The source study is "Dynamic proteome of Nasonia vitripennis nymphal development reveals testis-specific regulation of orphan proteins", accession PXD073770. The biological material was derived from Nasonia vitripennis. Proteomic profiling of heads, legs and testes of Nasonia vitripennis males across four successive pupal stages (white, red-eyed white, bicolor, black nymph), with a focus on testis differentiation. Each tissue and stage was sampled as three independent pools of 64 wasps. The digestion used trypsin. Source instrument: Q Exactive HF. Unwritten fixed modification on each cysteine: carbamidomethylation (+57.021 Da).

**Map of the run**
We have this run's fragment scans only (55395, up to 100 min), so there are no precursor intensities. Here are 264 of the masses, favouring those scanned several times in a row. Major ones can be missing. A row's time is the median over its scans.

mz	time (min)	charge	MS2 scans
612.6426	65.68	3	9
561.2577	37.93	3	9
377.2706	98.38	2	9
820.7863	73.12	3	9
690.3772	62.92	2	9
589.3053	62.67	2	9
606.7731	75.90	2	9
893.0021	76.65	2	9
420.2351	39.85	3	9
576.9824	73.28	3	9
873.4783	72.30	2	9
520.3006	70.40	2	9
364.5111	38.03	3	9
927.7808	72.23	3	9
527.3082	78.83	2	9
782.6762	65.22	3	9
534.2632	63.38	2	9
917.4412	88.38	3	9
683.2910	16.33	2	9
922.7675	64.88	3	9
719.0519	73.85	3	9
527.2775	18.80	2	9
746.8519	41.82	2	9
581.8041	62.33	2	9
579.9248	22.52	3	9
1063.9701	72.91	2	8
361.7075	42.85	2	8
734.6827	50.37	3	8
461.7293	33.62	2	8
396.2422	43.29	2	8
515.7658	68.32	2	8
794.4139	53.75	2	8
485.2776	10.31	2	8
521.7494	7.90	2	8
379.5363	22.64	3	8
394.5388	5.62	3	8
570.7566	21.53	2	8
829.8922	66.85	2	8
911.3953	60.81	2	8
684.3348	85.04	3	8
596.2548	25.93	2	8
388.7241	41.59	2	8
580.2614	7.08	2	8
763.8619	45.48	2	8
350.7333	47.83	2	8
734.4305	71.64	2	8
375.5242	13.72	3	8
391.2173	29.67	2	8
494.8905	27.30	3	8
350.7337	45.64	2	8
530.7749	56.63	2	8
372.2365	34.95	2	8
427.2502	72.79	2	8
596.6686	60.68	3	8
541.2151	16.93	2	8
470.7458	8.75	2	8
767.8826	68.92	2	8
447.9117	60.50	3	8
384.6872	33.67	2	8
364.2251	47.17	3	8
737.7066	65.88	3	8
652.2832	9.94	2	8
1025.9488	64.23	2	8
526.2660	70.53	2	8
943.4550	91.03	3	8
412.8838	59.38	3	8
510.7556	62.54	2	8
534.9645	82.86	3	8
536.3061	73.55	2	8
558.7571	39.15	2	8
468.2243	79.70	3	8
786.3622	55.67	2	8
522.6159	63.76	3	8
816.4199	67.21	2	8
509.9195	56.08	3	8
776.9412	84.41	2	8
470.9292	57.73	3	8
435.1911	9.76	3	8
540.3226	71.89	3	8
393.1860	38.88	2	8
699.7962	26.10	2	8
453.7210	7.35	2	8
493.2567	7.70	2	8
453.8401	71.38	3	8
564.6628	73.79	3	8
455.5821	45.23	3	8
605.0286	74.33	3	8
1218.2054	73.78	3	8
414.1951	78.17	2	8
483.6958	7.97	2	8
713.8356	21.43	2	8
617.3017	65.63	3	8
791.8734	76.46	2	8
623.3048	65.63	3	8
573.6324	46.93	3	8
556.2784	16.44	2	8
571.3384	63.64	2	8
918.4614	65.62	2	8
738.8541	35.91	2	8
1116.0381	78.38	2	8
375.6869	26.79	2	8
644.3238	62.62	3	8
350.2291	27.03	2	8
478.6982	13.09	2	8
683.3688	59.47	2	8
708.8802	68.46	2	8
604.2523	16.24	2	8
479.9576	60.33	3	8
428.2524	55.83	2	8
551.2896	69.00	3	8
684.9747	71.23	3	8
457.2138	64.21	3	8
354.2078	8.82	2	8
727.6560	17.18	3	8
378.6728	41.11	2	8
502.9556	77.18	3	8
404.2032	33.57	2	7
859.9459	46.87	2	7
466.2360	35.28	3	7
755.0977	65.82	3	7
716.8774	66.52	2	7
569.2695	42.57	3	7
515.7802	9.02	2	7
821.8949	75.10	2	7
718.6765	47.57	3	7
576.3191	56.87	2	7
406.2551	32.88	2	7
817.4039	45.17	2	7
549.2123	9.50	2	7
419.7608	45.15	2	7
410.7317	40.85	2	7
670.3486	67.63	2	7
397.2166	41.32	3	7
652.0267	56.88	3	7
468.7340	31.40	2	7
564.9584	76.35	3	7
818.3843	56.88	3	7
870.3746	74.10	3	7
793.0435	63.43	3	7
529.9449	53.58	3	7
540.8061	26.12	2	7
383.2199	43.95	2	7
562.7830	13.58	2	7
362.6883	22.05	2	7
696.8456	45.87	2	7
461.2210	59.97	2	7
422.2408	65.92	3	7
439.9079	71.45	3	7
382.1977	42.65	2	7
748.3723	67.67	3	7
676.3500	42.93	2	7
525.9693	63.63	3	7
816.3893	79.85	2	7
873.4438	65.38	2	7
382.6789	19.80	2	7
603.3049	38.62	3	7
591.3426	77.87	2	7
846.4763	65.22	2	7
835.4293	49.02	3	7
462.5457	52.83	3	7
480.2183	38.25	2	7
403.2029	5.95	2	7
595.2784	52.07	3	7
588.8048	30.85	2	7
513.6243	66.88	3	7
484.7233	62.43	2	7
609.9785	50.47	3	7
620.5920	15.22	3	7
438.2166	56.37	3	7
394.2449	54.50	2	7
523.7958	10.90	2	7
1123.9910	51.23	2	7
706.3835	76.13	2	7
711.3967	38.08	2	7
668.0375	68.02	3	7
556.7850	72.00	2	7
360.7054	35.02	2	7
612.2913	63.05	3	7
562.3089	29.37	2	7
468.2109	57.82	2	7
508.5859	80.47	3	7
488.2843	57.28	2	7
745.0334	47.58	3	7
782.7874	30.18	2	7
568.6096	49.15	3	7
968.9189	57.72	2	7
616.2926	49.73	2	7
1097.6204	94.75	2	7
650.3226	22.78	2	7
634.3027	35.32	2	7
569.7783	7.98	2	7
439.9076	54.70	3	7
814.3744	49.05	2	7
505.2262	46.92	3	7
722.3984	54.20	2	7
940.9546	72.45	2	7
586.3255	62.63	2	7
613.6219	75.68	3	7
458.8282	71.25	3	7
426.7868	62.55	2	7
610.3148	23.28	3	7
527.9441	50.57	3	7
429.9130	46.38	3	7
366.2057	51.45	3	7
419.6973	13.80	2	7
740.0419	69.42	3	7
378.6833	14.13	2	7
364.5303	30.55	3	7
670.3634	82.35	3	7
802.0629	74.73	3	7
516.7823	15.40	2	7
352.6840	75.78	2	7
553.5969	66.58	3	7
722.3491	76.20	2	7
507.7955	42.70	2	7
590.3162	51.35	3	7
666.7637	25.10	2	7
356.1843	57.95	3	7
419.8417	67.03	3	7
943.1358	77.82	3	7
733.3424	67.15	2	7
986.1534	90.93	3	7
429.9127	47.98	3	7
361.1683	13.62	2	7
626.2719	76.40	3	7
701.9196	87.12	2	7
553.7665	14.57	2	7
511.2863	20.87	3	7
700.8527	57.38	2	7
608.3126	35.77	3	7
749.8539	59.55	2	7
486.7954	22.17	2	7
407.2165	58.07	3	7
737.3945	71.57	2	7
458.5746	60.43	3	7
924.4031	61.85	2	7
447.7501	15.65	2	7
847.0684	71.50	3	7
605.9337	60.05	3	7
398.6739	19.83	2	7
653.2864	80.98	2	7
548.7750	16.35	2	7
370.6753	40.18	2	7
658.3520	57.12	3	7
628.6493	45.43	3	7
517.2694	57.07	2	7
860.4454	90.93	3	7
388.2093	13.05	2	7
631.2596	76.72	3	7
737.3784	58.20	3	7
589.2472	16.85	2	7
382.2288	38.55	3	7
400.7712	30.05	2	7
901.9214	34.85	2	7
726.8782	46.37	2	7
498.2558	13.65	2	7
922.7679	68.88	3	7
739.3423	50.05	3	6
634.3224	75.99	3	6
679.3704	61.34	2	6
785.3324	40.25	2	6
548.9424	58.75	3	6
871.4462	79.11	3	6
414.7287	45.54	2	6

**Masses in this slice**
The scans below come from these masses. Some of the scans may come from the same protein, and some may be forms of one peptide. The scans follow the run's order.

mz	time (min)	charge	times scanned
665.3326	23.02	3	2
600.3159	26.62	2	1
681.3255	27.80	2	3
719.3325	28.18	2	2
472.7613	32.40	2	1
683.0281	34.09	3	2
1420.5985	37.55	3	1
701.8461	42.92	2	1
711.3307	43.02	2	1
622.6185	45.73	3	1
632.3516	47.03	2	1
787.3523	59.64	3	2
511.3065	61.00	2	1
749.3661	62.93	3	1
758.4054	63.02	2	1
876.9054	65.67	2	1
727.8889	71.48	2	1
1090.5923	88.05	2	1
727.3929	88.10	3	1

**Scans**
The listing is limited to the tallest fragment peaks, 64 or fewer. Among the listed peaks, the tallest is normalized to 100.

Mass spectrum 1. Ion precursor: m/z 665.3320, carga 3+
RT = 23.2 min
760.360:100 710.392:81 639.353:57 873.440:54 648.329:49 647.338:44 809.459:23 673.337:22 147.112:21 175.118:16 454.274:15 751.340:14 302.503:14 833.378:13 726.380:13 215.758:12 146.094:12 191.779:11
Fragment ions:
* 147.112 = y1 +K
* 454.274 = y4 +HGI
* 639.353 = y6 +GQ
* 710.392 = y7 +A
* 809.459 = y8 +V
* 726.380 = y14²⁺
* 751.340 = b7
* 833.378 = b8-NH3
Peptide call: NSNQVHAVSTM[Oxidation]VAGQHGIK
Confidence: strong, 90%
Competing matches: none close
From: L-lactate dehydrogenase (100118743, A0A7M7G2H1)

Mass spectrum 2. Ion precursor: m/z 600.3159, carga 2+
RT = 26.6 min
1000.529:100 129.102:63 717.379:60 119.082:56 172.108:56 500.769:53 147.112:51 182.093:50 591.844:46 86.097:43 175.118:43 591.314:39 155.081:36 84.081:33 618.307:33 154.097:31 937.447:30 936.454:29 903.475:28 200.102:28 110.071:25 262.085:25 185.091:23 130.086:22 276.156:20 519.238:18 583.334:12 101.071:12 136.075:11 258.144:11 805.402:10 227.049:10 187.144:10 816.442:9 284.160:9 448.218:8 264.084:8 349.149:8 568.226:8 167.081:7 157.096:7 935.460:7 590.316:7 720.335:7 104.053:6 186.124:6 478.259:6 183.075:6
Fragment ions:
* 147.112 = y1 +K
* 276.156 = y2 +E
* 519.238 = y4 +NE
* 618.307 = y5 +V
* 717.379 = y6 +V
* 816.442 = y7 +V
* 903.475 = y8 +S
* 1000.529 = y9 +P
* 500.769 = y9²⁺
* 200.102 = b2 +QA
* 129.102 = y1-H2O
* 130.086 = y1-NH3
* 258.144 = y2-H2O
* 182.093 = b2-H2O
* 183.075 = b2-NH3
* 101.071 = a1
* 172.108 = a2
* 591.314 = precursor-H2O²⁺
* 157.096 = int PS-CO
* 167.081 = int PS-H2O
* 185.091 = int PS
* 284.160 = int PSV
* 84.081 = imm. K-NH3
Peptide call: QAPSVVVNEEK
Confidence: very strong, 99%
Competing matches: none close
From: Uncharacterized protein (A0A7M7HAJ8)

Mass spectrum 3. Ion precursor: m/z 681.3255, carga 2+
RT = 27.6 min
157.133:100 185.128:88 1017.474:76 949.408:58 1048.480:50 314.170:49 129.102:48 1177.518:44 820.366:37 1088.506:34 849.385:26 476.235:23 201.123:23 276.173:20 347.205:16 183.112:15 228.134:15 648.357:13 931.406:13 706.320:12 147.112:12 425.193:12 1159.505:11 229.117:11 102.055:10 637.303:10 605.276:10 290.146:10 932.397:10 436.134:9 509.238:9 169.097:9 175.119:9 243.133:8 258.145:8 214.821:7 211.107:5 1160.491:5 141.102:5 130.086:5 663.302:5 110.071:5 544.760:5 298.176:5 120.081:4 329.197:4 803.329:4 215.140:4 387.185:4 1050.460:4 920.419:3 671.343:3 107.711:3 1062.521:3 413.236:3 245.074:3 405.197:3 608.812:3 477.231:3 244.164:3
Fragment ions:
* 147.112 = y1 +K
* 405.197 = y3 +EE
* 476.235 = y4 +A
* 605.276 = y5 +E
* 706.320 = y6 +T
* 820.366 = y7 +N
* 949.408 = y8 +E
* 1048.480 = y9 +V
* 1177.518 = y10 +E
* 185.128 = b2 +AL
* 314.170 = b3 +E
* 413.236 = b4 +V
* 129.102 = y1-H2O
* 130.086 = y1-NH3
* 258.145 = y2-H2O
* 387.185 = y3-H2O
* 931.406 = y8-H2O
* 1159.505 = y10-H2O
* 1160.491 = y10-NH3
* 157.133 = a2
* 201.123 = int EV-CO
* 211.107 = int EV-H2O
* 215.140 = int LE-CO
* 229.117 = int EV
* 243.133 = int LE
* 102.055 = imm. E
Peptide call: ALEVENTEAEEK
Confidence: very strong, 99%
Competing matches: none close
From: Uncharacterized protein (A0A7M7HAJ8)

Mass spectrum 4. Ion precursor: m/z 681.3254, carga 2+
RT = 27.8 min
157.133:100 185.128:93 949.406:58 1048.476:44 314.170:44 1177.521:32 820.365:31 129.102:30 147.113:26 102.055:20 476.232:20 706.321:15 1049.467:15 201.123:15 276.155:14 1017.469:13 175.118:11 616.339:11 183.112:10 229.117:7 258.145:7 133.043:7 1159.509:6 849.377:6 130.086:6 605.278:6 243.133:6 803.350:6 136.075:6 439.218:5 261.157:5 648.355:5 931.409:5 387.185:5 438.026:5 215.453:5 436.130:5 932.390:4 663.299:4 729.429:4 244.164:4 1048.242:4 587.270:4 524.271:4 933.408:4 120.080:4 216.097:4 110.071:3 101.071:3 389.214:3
Same precursor as scan 3 and at about the same time. Shared peaks include that scan's y1, y4, y5, y6, y7, y8, y9 and y10.
Fragment ions:
* 147.113 = y1 +K
* 276.155 = y2 +E
* 476.232 = y4 +AE
* 605.278 = y5 +E
* 706.321 = y6 +T
* 820.365 = y7 +N
* 949.406 = y8 +E
* 1048.476 = y9 +V
* 1177.521 = y10 +E
* 185.128 = b2 +AL
* 314.170 = b3 +E
* 129.102 = y1-H2O
* 130.086 = y1-NH3
* 258.145 = y2-H2O
* 387.185 = y3-H2O
* 587.270 = y5-H2O
* 932.390 = y8-NH3
* 1159.509 = y10-H2O
* 524.271 = b5-H2O
* 157.133 = a2
* 201.123 = int EV-CO
* 216.097 = int NT
* 229.117 = int EV
* 243.133 = int LE
* 102.055 = imm. E
Peptide call: ALEVENTEAEEK
Confidence: very strong, 99%
Competing matches: none close
From: Uncharacterized protein (A0A7M7HAJ8)

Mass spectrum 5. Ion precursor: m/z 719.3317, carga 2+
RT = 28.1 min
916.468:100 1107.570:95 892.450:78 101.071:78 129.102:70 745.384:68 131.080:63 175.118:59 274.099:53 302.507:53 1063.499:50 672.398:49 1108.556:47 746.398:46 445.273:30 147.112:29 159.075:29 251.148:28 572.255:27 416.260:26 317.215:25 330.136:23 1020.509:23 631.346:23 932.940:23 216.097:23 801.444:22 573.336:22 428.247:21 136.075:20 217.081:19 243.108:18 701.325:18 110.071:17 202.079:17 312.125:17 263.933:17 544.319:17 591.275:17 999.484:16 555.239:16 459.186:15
Fragment ions:
* 147.112 = y1 +K
* 317.215 = y3 +GL
* 445.273 = y4 +Q
* 573.336 = y5 +Q
* 672.398 = y6 +V
* 801.444 = y7 +E
* 916.468 = y8 +D
* 1063.499 = y9 +M[Oxidation]
* 159.075 = b2 +SA
* 274.099 = b3 +D
* 129.102 = y1-H2O
* 428.247 = y4-NH3
* 131.080 = a2
* 101.071 = imm. Q
Peptide call: SADTM[Oxidation]DEVQQGLK
Confidence: very strong, 99%
Competing matches: none close
From: L-lactate dehydrogenase (100118743, A0A7M7G2H1)
Another precursor seems to contribute: NSQSQFNSQGALR [z=2] - y1 175.118, b2 202.079, b3 330.136, y4 416.260, y5 544.319, y6 631.346, y9 1020.509

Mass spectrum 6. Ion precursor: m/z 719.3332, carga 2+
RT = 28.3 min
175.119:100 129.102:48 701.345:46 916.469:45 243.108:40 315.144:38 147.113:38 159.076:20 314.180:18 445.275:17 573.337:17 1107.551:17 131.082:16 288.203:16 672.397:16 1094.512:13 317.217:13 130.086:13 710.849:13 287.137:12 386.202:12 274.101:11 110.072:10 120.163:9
The same precursor as scan 5 and at about the same time. Recurring here: that scan's b2, b3, y1, y3, y4, y5, y6 and y8.
Fragment ions:
* 147.113 = y1 +K
* 317.217 = y3 +GL
* 445.275 = y4 +Q
* 573.337 = y5 +Q
* 672.397 = y6 +V
* 916.469 = y8 +DE
* 159.076 = b2 +SA
* 274.101 = b3 +D
* 129.102 = y1-H2O
* 130.086 = y1-NH3
* 131.082 = a2
Peptide call: SADTM[Oxidation]DEVQQGLK
Confidence: very strong, 99%
Competing matches: none close
From: L-lactate dehydrogenase (100118743, A0A7M7G2H1)

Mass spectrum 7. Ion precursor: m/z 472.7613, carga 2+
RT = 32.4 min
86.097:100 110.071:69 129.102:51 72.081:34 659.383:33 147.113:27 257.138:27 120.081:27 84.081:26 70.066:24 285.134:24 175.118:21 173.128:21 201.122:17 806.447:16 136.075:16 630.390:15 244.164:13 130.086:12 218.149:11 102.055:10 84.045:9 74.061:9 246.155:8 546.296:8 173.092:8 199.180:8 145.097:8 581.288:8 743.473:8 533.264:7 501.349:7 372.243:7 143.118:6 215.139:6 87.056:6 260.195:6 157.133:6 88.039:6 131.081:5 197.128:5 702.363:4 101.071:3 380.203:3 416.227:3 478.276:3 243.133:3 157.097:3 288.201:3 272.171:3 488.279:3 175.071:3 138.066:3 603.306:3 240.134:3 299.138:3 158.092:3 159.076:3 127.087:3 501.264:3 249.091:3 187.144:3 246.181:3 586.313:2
Fragment ions:
* 175.118 = y1 +R
* 272.171 = y2 +P
* 416.227 = y4 +GS
* 159.076 = b2 +SA
* 586.313 = b7
* 158.092 = y1-NH3
* 131.081 = a2
* 70.066 = imm. P
* 86.097 = imm. L/I
Peptide call: SAGSLLGSPR
Confidence: moderate, 65%
Competing matches: none close
From: TOG domain-containing protein (A0A7M7H7V1), if the peptide is right

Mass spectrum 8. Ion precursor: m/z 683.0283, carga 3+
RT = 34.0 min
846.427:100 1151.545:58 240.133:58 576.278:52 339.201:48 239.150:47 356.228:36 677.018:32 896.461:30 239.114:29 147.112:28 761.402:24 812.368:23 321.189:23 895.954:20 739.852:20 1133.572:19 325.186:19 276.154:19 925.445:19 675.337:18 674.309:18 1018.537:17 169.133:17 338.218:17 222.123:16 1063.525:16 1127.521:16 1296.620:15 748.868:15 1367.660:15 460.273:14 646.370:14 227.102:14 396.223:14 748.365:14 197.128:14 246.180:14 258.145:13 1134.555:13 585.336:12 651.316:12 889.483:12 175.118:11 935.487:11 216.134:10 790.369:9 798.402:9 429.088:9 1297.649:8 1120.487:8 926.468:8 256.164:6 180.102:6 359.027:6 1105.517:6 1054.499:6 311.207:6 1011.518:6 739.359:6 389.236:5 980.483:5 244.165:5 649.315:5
Fragment ions:
* 147.112 = y1 +K
* 276.154 = y2 +E
* 389.236 = y3 +L
* 460.273 = y4 +A
* 646.370 = y6 +SV
* 761.402 = y7 +D
* 889.483 = y8 +K
* 1018.537 = y9 +E
* 1133.572 = y10 +D
* 1296.620 = y11 +Y
* 1367.660 = y12 +A
* 748.365 = y13²⁺ +Q
* 846.427 = y15²⁺ +PV
* 895.954 = y16²⁺ +V
* 356.228 = b3 +QKV
* 258.145 = y2-H2O
* 675.337 = y12-H2O²⁺
* 739.359 = y13-H2O²⁺
* 739.852 = y13-NH3²⁺
* 239.150 = b2-H2O
* 240.133 = b2-NH3
* 338.218 = b3-H2O
* 339.201 = b3-NH3
* 1011.518 = b9-H2O
* 677.018 = precursor-H2O³⁺
* 169.133 = int VP-CO
* 197.128 = int VP
* 325.186 = int PVQ
* 396.223 = int PVQA
* 674.309 = int PVQAYD
* 748.868 = y13²⁺ isotope
* 896.461 = y16²⁺ isotope
Peptide call: QKVPVQAYDEKDSVALEK
Confidence: very strong, 99%
Competing matches: none close
From: Uncharacterized protein (A0A7M7HAJ8)

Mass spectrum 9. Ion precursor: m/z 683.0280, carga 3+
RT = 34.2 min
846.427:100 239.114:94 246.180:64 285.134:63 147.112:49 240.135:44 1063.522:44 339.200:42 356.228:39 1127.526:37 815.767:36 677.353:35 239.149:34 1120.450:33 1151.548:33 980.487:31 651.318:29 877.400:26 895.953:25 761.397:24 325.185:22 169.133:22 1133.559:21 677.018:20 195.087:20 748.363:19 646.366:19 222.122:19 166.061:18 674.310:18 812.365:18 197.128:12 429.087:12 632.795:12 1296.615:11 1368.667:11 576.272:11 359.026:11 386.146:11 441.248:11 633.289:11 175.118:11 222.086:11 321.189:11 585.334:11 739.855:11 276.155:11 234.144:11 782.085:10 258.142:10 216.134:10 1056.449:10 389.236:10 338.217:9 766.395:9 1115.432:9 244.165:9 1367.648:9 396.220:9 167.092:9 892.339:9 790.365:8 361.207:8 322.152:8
The same precursor as scan 8 and at about the same time. Recurring here: that scan's y6, y7, y10, y11, y12, y13²⁺, y15²⁺ and y16²⁺.
Fragment ions:
* 147.112 = y1 +K
* 276.155 = y2 +E
* 389.236 = y3 +L
* 646.366 = y6 +SVA
* 761.397 = y7 +D
* 1133.559 = y10 +DEK
* 1296.615 = y11 +Y
* 1367.648 = y12 +A
* 748.363 = y13²⁺ +Q
* 846.427 = y15²⁺ +PV
* 895.953 = y16²⁺ +V
* 356.228 = b3 +QKV
* 258.142 = y2-H2O
* 739.855 = y13-NH3²⁺
* 239.149 = b2-H2O
* 240.135 = b2-NH3
* 338.217 = b3-H2O
* 339.200 = b3-NH3
* 677.018 = precursor-H2O³⁺
* 677.353 = precursor-NH3³⁺
* 325.185 = int PVQ
* 396.220 = int PVQA
* 674.310 = int PVQAYD
Peptide call: QKVPVQAYDEKDSVALEK
Confidence: very strong, 99%
Competing matches: none close
From: Uncharacterized protein (A0A7M7HAJ8)

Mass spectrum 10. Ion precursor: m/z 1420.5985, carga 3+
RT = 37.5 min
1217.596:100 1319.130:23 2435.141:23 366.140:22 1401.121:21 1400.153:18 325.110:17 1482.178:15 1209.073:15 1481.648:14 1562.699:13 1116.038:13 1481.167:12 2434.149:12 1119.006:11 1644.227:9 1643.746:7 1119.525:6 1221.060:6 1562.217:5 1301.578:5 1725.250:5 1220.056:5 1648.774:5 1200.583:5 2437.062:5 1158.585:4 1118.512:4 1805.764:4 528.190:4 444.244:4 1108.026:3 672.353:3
Fragment ions: no assignments
Peptide call: no peptide assigned

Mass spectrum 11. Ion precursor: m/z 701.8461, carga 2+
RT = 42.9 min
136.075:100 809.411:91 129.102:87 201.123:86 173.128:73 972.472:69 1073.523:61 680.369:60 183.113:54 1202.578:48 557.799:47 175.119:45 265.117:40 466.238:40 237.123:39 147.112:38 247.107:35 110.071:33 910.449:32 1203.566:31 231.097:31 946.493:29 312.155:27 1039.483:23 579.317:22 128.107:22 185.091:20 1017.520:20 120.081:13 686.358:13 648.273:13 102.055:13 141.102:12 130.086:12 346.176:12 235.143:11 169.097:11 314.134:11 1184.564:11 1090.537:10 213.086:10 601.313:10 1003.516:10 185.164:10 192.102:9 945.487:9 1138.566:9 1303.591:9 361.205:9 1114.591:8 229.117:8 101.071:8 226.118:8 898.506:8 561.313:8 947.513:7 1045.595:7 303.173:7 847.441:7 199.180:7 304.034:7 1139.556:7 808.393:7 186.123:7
Fragment ions:
* 175.119 = y1 +R
* 303.173 = y2 +Q
* 466.238 = y3 +Y
* 579.317 = y4 +I
* 680.369 = y5 +T
* 809.411 = y6 +E
* 972.472 = y7 +Y
* 1073.523 = y8 +T
* 1202.578 = y9 +E
* 1303.591 = y10 +T
* 201.123 = b2 +VT
* 561.313 = y4-H2O
* 1184.564 = y9-H2O
* 183.113 = b2-H2O
* 312.155 = b3-H2O
* 173.128 = a2
* 213.086 = int TE-H2O
* 231.097 = int TE
* 237.123 = int TY-CO
* 247.107 = int TY-H2O
* 265.117 = int TY
* 101.071 = imm. Q
* 102.055 = imm. E
* 136.075 = imm. Y
Peptide call: VTETYETIYQR
Confidence: very strong, 99%
Competing matches: none close
From: TOG domain-containing protein (A0A7M7H7V1)

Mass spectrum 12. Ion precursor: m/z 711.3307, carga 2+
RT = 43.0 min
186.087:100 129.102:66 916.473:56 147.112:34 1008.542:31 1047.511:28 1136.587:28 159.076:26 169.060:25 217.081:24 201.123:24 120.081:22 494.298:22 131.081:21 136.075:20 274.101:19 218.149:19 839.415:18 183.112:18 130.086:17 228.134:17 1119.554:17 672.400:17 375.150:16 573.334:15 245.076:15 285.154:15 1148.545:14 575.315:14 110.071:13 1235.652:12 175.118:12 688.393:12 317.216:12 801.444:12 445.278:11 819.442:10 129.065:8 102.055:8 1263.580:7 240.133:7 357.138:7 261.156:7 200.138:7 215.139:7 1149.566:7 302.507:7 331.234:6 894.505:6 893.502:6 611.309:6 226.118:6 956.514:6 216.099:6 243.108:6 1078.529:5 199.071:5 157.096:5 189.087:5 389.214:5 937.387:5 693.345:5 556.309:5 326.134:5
Against scan 5, the neutral mass is about 16.00 Da lighter. Shared peaks include scan 5's b3, y1, y3, y4, y5, y6, y7 and y8. Moved by the same mass: that scan's y9 to 1047.511.
Fragment ions:
* 147.112 = y1 +K
* 317.216 = y3 +GL
* 445.278 = y4 +Q
* 573.334 = y5 +Q
* 672.400 = y6 +V
* 801.444 = y7 +E
* 916.473 = y8 +D
* 1047.511 = y9 +M
* 1148.545 = y10 +T
* 1263.580 = y11 +D
* 159.076 = b2 +SA
* 274.101 = b3 +D
* 375.150 = b4 +T
* 129.102 = y1-H2O
* 130.086 = y1-NH3
* 556.309 = y5-NH3
* 357.138 = b4-H2O
* 131.081 = a2
* 102.055 = imm. E
Peptide call: SADTMDEVQQGLK
Confidence: very strong, 99%
Competing matches: none close
From: L-lactate dehydrogenase (100118743, A0A7M7G2H1)

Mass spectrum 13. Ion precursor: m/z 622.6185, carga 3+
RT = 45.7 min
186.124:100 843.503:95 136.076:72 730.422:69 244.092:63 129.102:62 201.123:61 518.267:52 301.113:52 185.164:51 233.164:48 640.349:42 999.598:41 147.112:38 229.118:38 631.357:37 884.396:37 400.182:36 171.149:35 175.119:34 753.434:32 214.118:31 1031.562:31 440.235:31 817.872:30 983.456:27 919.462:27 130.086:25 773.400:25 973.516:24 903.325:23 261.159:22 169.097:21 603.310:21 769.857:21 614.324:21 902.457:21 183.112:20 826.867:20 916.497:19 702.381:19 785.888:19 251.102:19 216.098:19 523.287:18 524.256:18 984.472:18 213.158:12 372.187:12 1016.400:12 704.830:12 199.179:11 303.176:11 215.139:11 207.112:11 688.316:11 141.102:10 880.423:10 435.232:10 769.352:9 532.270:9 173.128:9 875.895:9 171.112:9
Fragment ions:
* 175.119 = y1 +R
* 303.176 = y2 +Q
* 440.235 = y3 +H
* 640.349 = y5 +SI
* 753.434 = y6 +L
* 916.497 = y7 +Y
* 973.516 = y8 +G
* 769.352 = y13²⁺
* 826.867 = y14²⁺ +D
* 214.118 = b2 +NV
* 186.124 = a2
* 136.076 = imm. Y
Peptide call: NVDYGDDNGYLSIHQR
Confidence: very strong, 99%
Competing matches: none close
From: TOG domain-containing protein (A0A7M7H7V1)

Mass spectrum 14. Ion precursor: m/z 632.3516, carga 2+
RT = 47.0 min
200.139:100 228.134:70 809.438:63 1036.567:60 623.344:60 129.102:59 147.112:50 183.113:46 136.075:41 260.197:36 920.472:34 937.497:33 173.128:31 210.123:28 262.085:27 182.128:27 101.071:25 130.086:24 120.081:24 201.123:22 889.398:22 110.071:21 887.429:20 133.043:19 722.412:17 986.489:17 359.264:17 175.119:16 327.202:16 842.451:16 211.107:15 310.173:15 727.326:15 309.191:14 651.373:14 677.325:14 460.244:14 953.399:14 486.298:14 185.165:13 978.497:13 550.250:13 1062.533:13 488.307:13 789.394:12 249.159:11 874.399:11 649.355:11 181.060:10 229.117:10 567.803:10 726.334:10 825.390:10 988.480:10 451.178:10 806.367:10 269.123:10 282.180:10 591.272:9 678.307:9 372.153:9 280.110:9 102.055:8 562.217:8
Fragment ions:
* 147.112 = y1 +K
* 260.197 = y2 +I
* 359.264 = y3 +V
* 488.307 = y4 +E
* 651.373 = y5 +Y
* 722.412 = y6 +A
* 809.438 = y7 +S
* 937.497 = y8 +Q
* 1036.567 = y9 +V
* 228.134 = b2 +QV
* 327.202 = b3 +V
* 129.102 = y1-H2O
* 130.086 = y1-NH3
* 920.472 = y8-NH3
* 460.244 = y8-H2O²⁺
* 210.123 = b2-H2O
* 211.107 = b2-NH3
* 309.191 = b3-H2O
* 310.173 = b3-NH3
* 887.429 = b8-H2O
* 986.489 = b9-H2O
* 101.071 = a1
* 200.139 = a2
* 623.344 = precursor-H2O²⁺
* 201.123 = int EV-CO
* 229.117 = int EV
* 451.178 = int SAYE
* 102.055 = imm. E
* 136.075 = imm. Y
Peptide call: QVVQSAYEVIK
Confidence: very strong, 99%
Competing matches: none close
From: L-lactate dehydrogenase (100118743, A0A7M7G2H1)

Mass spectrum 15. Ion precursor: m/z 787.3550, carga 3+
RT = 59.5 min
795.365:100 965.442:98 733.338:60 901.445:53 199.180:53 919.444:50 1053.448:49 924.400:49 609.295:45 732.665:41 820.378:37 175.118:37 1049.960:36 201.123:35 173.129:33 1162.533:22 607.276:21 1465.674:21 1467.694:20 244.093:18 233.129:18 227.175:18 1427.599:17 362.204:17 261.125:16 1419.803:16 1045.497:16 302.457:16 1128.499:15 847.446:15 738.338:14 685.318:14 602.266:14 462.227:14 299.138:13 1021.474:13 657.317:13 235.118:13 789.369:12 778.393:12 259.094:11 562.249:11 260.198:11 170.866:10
Fragment ions: no assignments
Peptide call: no peptide assigned

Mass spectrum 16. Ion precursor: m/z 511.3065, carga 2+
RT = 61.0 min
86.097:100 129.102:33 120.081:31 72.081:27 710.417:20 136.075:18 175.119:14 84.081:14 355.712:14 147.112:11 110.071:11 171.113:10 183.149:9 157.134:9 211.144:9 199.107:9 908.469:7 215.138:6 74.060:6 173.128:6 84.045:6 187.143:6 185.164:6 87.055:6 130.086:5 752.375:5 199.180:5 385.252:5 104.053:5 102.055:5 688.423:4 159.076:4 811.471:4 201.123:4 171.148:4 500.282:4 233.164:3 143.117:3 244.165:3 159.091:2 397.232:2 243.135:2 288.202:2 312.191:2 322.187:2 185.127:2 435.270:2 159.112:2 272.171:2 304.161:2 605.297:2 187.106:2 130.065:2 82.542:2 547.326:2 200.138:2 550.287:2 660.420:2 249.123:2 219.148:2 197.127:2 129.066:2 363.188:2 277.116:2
Fragment ions:
* 175.119 = y1 +R
* 272.171 = y2 +P
* 385.252 = y3 +L
* 500.282 = y4 +D
* 710.417 = y6 +PI
* 355.712 = y6²⁺
* 811.471 = y7 +T
* 211.144 = b2 +LP
* 312.191 = b3 +T
* 397.232 = y7-H2O²⁺
* 183.149 = a2
* 74.060 = imm. T
* 86.097 = imm. L/I
Peptide call: LPTPIDLPR
Confidence: very strong, 99%
Competing matches: none close
From: TOG domain-containing protein (A0A7M7H7V1)

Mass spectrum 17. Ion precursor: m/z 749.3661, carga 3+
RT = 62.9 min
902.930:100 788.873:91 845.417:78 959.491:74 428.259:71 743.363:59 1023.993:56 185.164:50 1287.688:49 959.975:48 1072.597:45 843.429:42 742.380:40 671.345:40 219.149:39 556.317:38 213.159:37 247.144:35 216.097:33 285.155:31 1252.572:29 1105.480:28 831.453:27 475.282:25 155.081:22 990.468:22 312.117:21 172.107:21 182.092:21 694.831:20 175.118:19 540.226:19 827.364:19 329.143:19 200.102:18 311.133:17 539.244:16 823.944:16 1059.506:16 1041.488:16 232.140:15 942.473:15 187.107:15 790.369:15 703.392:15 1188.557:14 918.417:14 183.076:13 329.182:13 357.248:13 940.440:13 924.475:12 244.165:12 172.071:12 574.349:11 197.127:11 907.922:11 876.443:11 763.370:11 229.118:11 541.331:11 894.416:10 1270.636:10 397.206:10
Fragment ions:
* 175.118 = y1 +R
* 918.417 = y7
* 694.831 = y10²⁺ +WQR
* 788.873 = y12²⁺ +ST
* 845.417 = y13²⁺ +I
* 902.930 = y14²⁺ +D
* 1023.993 = y16²⁺ +EI
* 1059.506 = y17²⁺ +A
* 200.102 = b2 +QA
* 329.143 = b3 +E
* 894.416 = y14-NH3²⁺
* 182.092 = b2-H2O
* 183.076 = b2-NH3
* 311.133 = b3-H2O
* 312.117 = b3-NH3
* 539.244 = b5-H2O
* 540.226 = b5-NH3
* 172.107 = a2
* 743.363 = precursor-H2O³⁺
Peptide call: QAEIDISTWQRPNCICVR
Confidence: very strong, 99%
Competing matches: none close
From: Uncharacterized protein (A0A7M7HAJ8)
Another precursor seems to contribute: VFFDM[Oxidation]TADGAPVGR [z=2] - y2 232.140, b2 247.144, y4 428.259, y6 556.317, y7 671.345, y8 742.380, y9 843.429, y10 990.468

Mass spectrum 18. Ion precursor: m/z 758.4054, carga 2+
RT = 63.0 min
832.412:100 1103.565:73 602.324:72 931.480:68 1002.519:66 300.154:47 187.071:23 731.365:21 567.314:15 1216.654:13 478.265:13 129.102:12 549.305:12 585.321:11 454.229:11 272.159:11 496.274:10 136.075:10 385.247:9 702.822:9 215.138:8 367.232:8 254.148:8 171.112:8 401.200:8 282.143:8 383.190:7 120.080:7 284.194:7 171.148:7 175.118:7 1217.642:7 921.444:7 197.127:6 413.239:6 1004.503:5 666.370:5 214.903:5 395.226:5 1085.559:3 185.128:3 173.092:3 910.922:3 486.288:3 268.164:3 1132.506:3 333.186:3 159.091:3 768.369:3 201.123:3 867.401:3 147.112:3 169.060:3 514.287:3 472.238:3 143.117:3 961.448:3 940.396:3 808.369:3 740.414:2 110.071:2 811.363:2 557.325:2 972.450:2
Fragment ions:
* 175.118 = y1 +R
* 333.186 = y3 +TG
* 602.324 = y6 +PAT
* 731.365 = y7 +E
* 832.412 = y8 +T
* 931.480 = y9 +V
* 1002.519 = y10 +A
* 1103.565 = y11 +T
* 1216.654 = y12 +L
* 187.071 = b2 +EG
* 300.154 = b3 +L
* 413.239 = b4 +L
* 514.287 = b5 +T
* 585.321 = b6 +A
* 1085.559 = y11-H2O
* 169.060 = b2-H2O
* 282.143 = b3-H2O
* 395.226 = b4-H2O
* 496.274 = b5-H2O
* 567.314 = b6-H2O
* 272.159 = a3
* 486.288 = a5
* 557.325 = a6
* 143.117 = int GL-CO
* 171.112 = int GL
* 173.092 = int TA
* 197.127 = int LT-H2O
* 201.123 = int VT
* 215.138 = int LT
* 284.194 = int GLL
* 401.200 = int AVTE
Peptide call: EGLLTAVTEPATTGR
Confidence: very strong, 99%
Competing matches: none close
From: L-lactate dehydrogenase (100118743, A0A7M7G2H1)

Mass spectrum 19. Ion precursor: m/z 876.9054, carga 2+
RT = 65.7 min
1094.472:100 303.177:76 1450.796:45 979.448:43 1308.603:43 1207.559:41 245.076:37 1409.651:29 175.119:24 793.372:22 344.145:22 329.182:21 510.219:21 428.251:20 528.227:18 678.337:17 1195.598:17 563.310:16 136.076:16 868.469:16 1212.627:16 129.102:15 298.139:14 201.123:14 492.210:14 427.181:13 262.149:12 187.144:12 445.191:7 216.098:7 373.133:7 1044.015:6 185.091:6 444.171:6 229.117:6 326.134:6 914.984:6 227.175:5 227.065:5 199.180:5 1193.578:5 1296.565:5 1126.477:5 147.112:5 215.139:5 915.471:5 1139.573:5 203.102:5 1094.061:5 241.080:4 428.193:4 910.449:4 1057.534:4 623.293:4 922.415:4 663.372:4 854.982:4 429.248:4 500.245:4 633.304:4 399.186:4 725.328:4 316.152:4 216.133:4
Fragment ions:
* 175.119 = y1 +R
* 262.149 = y2 +S
* 563.310 = y5 +TTV
* 678.337 = y6 +D
* 793.372 = y7 +D
* 979.448 = y8 +W
* 1094.472 = y9 +N[Deamidated]
* 1207.559 = y10 +I
* 1308.603 = y11 +T
* 1409.651 = y12 +T
* 245.076 = b2 +ED
* 344.145 = b3 +V
* 445.191 = b4 +T
* 227.065 = b2-H2O
* 326.134 = b3-H2O
* 427.181 = b4-H2O
* 528.227 = b5-H2O
* 316.152 = a3
* 185.091 = int TT-H2O
* 187.144 = int TI-CO
* 201.123 = int VT
* 203.102 = int TT
* 215.139 = int TI
* 229.117 = int IN[Deamidated]
Peptide call: EDVTTIN[Deamidated]WDDTTVSR
Confidence: very strong, 99%
Competing matches: none close
From: Uncharacterized protein (A0A7M7HAJ8)

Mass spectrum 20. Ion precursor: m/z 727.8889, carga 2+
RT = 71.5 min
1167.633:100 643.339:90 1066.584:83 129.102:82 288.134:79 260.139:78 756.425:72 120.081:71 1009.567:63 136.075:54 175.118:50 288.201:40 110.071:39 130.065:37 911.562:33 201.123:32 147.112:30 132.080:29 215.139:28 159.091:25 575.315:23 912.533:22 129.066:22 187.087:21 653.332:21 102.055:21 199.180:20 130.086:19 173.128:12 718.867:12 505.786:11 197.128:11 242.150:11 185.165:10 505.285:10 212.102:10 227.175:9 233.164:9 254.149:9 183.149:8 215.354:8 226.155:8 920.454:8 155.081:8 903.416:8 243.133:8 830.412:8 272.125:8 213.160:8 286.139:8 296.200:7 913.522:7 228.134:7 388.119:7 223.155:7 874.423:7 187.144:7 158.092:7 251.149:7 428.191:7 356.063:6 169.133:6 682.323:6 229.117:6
Fragment ions:
* 175.118 = y1 +R
* 288.201 = y2 +L
* 643.339 = y5 +PEE
* 756.425 = y6 +L
* 1009.567 = y9 +PGV
* 505.285 = y9²⁺
* 1066.584 = y10 +G
* 1167.633 = y11 +T
* 288.134 = b2 +TW
* 158.092 = y1-NH3
* 575.315 = y11-H2O²⁺
* 428.191 = b4-H2O
* 260.139 = a2
* 718.867 = precursor-H2O²⁺
* 155.081 = int GP
* 185.165 = int VL-CO
* 212.102 = int GPG
* 213.160 = int VL
* 215.139 = int EL-CO
* 243.133 = int EL
* 254.149 = int PGV
* 102.055 = imm. E
* 159.091 = imm. W
* 505.786 = y9²⁺ isotope
Peptide call: TWTGPGVLPEELR
Confidence: very strong, 99%
Competing matches: none close
From: Uncharacterized protein (A0A7M7HAJ8)

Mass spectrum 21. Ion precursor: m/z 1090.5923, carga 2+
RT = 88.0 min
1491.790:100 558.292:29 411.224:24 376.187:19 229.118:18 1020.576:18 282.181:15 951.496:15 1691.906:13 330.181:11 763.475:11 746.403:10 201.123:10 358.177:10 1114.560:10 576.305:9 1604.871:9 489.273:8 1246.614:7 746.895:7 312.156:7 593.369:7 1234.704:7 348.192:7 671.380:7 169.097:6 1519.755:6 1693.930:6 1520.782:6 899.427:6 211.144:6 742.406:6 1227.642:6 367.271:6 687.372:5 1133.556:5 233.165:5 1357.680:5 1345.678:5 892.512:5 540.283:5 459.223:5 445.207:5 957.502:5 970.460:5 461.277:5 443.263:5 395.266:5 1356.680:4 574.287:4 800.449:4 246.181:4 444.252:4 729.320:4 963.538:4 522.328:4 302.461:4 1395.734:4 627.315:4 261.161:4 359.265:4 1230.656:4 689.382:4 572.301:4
Fragment ions:
* 246.181 = y2 +VK
* 359.265 = y3 +I
* 522.328 = y4 +Y
* 593.369 = y5 +A
* 763.475 = y7 +GI
* 892.512 = y8 +E
* 1020.576 = y10 +GA
* 1234.704 = y12 +TL
* 1491.790 = y14 +PC
* 746.403 = y14²⁺
* 1604.871 = y15 +L
* 1691.906 = y16 +S
* 229.118 = b2 +EV
* 376.187 = b3 +F
* 489.273 = b4 +L
* 576.305 = b5 +S
* 689.382 = b6 +L
* 358.177 = b3-H2O
* 558.292 = b5-H2O
* 671.380 = b6-H2O
* 201.123 = a2
* 348.192 = a3
* 461.277 = a4
* 211.144 = int LP
* 233.165 = int FL-CO
* 261.161 = int FL
Peptide call: EVFLSLPCTLGAEGIAYIVK
Confidence: very strong, 99%
Competing matches: none close
From: L-lactate dehydrogenase (100118743, A0A7M7G2H1)

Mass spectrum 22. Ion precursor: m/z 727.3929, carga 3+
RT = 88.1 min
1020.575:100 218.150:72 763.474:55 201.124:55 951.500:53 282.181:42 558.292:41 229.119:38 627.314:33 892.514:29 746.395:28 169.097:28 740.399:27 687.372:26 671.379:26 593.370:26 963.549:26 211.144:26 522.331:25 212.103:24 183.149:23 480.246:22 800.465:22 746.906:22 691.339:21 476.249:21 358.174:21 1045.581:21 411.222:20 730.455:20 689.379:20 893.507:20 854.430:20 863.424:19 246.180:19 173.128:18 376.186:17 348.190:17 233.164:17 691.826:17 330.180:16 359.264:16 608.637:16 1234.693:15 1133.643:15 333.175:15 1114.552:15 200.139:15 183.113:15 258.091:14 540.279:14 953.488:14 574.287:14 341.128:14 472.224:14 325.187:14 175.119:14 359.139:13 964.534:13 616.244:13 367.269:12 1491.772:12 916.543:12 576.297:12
The same neutral mass as scan 21, in a different charge state and at about the same time. The peaks in common include scan 21's y4, y5, y7, y8, y10, y12, y14 and y14²⁺.
Fragment ions:
* 246.180 = y2 +VK
* 359.264 = y3 +I
* 522.331 = y4 +Y
* 593.370 = y5 +A
* 763.474 = y7 +GI
* 892.514 = y8 +E
* 963.549 = y9 +A
* 1020.575 = y10 +G
* 1133.643 = y11 +L
* 1234.693 = y12 +T
* 1491.772 = y14 +PC
* 746.395 = y14²⁺
* 229.119 = b2 +EV
* 376.186 = b3 +F
* 576.297 = b5 +LS
* 689.379 = b6 +L
* 358.174 = b3-H2O
* 558.292 = b5-H2O
* 671.379 = b6-H2O
* 201.124 = a2
* 348.190 = a3
* 183.149 = int LP-CO
* 211.144 = int LP
* 258.091 = int PC
* 341.128 = int PCT-H2O
* 359.139 = int PCT
* 472.224 = int LPCT
Peptide call: EVFLSLPCTLGAEGIAYIVK
Confidence: very strong, 99%
Competing matches: none close
From: L-lactate dehydrogenase (100118743, A0A7M7G2H1)

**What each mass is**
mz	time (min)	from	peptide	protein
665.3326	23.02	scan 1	NSNQVHAVSTM[Oxidation]VAGQHGIK	L-lactate dehydrogenase (A0A7M7G2H1)
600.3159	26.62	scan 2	QAPSVVVNEEK	Uncharacterized protein (A0A7M7HAJ8)
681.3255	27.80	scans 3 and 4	ALEVENTEAEEK	Uncharacterized protein (A0A7M7HAJ8)
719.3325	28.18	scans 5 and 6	SADTM[Oxidation]DEVQQGLK	L-lactate dehydrogenase (A0A7M7G2H1)
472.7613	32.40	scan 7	SAGSLLGSPR (uncertain)	TOG domain-containing protein (A0A7M7H7V1), if the peptide is right
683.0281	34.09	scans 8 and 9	QKVPVQAYDEKDSVALEK	Uncharacterized protein (A0A7M7HAJ8)
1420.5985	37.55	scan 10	unassigned	-
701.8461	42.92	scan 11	VTETYETIYQR	TOG domain-containing protein (A0A7M7H7V1)
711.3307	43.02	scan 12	SADTMDEVQQGLK	L-lactate dehydrogenase (A0A7M7G2H1)
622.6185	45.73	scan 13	NVDYGDDNGYLSIHQR	TOG domain-containing protein (A0A7M7H7V1)
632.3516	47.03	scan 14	QVVQSAYEVIK	L-lactate dehydrogenase (A0A7M7G2H1)
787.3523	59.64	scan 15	unassigned	-
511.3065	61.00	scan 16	LPTPIDLPR	TOG domain-containing protein (A0A7M7H7V1)
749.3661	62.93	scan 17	QAEIDISTWQRPNCICVR	Uncharacterized protein (A0A7M7HAJ8)
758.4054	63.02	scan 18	EGLLTAVTEPATTGR	L-lactate dehydrogenase (A0A7M7G2H1)
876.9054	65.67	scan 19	EDVTTIN[Deamidated]WDDTTVSR	Uncharacterized protein (A0A7M7HAJ8)
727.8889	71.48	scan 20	TWTGPGVLPEELR	Uncharacterized protein (A0A7M7HAJ8)
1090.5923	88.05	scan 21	EVFLSLPCTLGAEGIAYIVK	L-lactate dehydrogenase (A0A7M7G2H1)
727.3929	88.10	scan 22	EVFLSLPCTLGAEGIAYIVK	L-lactate dehydrogenase (A0A7M7G2H1)

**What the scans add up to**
- Scans 1, 5, 6, 12, 14, 18, 21 and 22: 5 peptides of L-lactate dehydrogenase (100118743, A0A7M7G2H1). These scans cover residues 6-20, 233-243, 266-284, 286-305 and 319-331 of its 332 residues.
- Scans 2, 3, 4, 8, 9, 17, 19 and 20: 6 peptides of Uncharacterized protein (A0A7M7HAJ8). These scans cover residues 29-56, 116-133, 172-182, 196-207 and 218-235 of its 302 residues.
- Scans 11, 13 and 16: 3 peptides of TOG domain-containing protein (A0A7M7H7V1). These scans cover residues 1263-1278, 1368-1378 and 1823-1831 of its 2085 residues. Scan 7 may belong here too.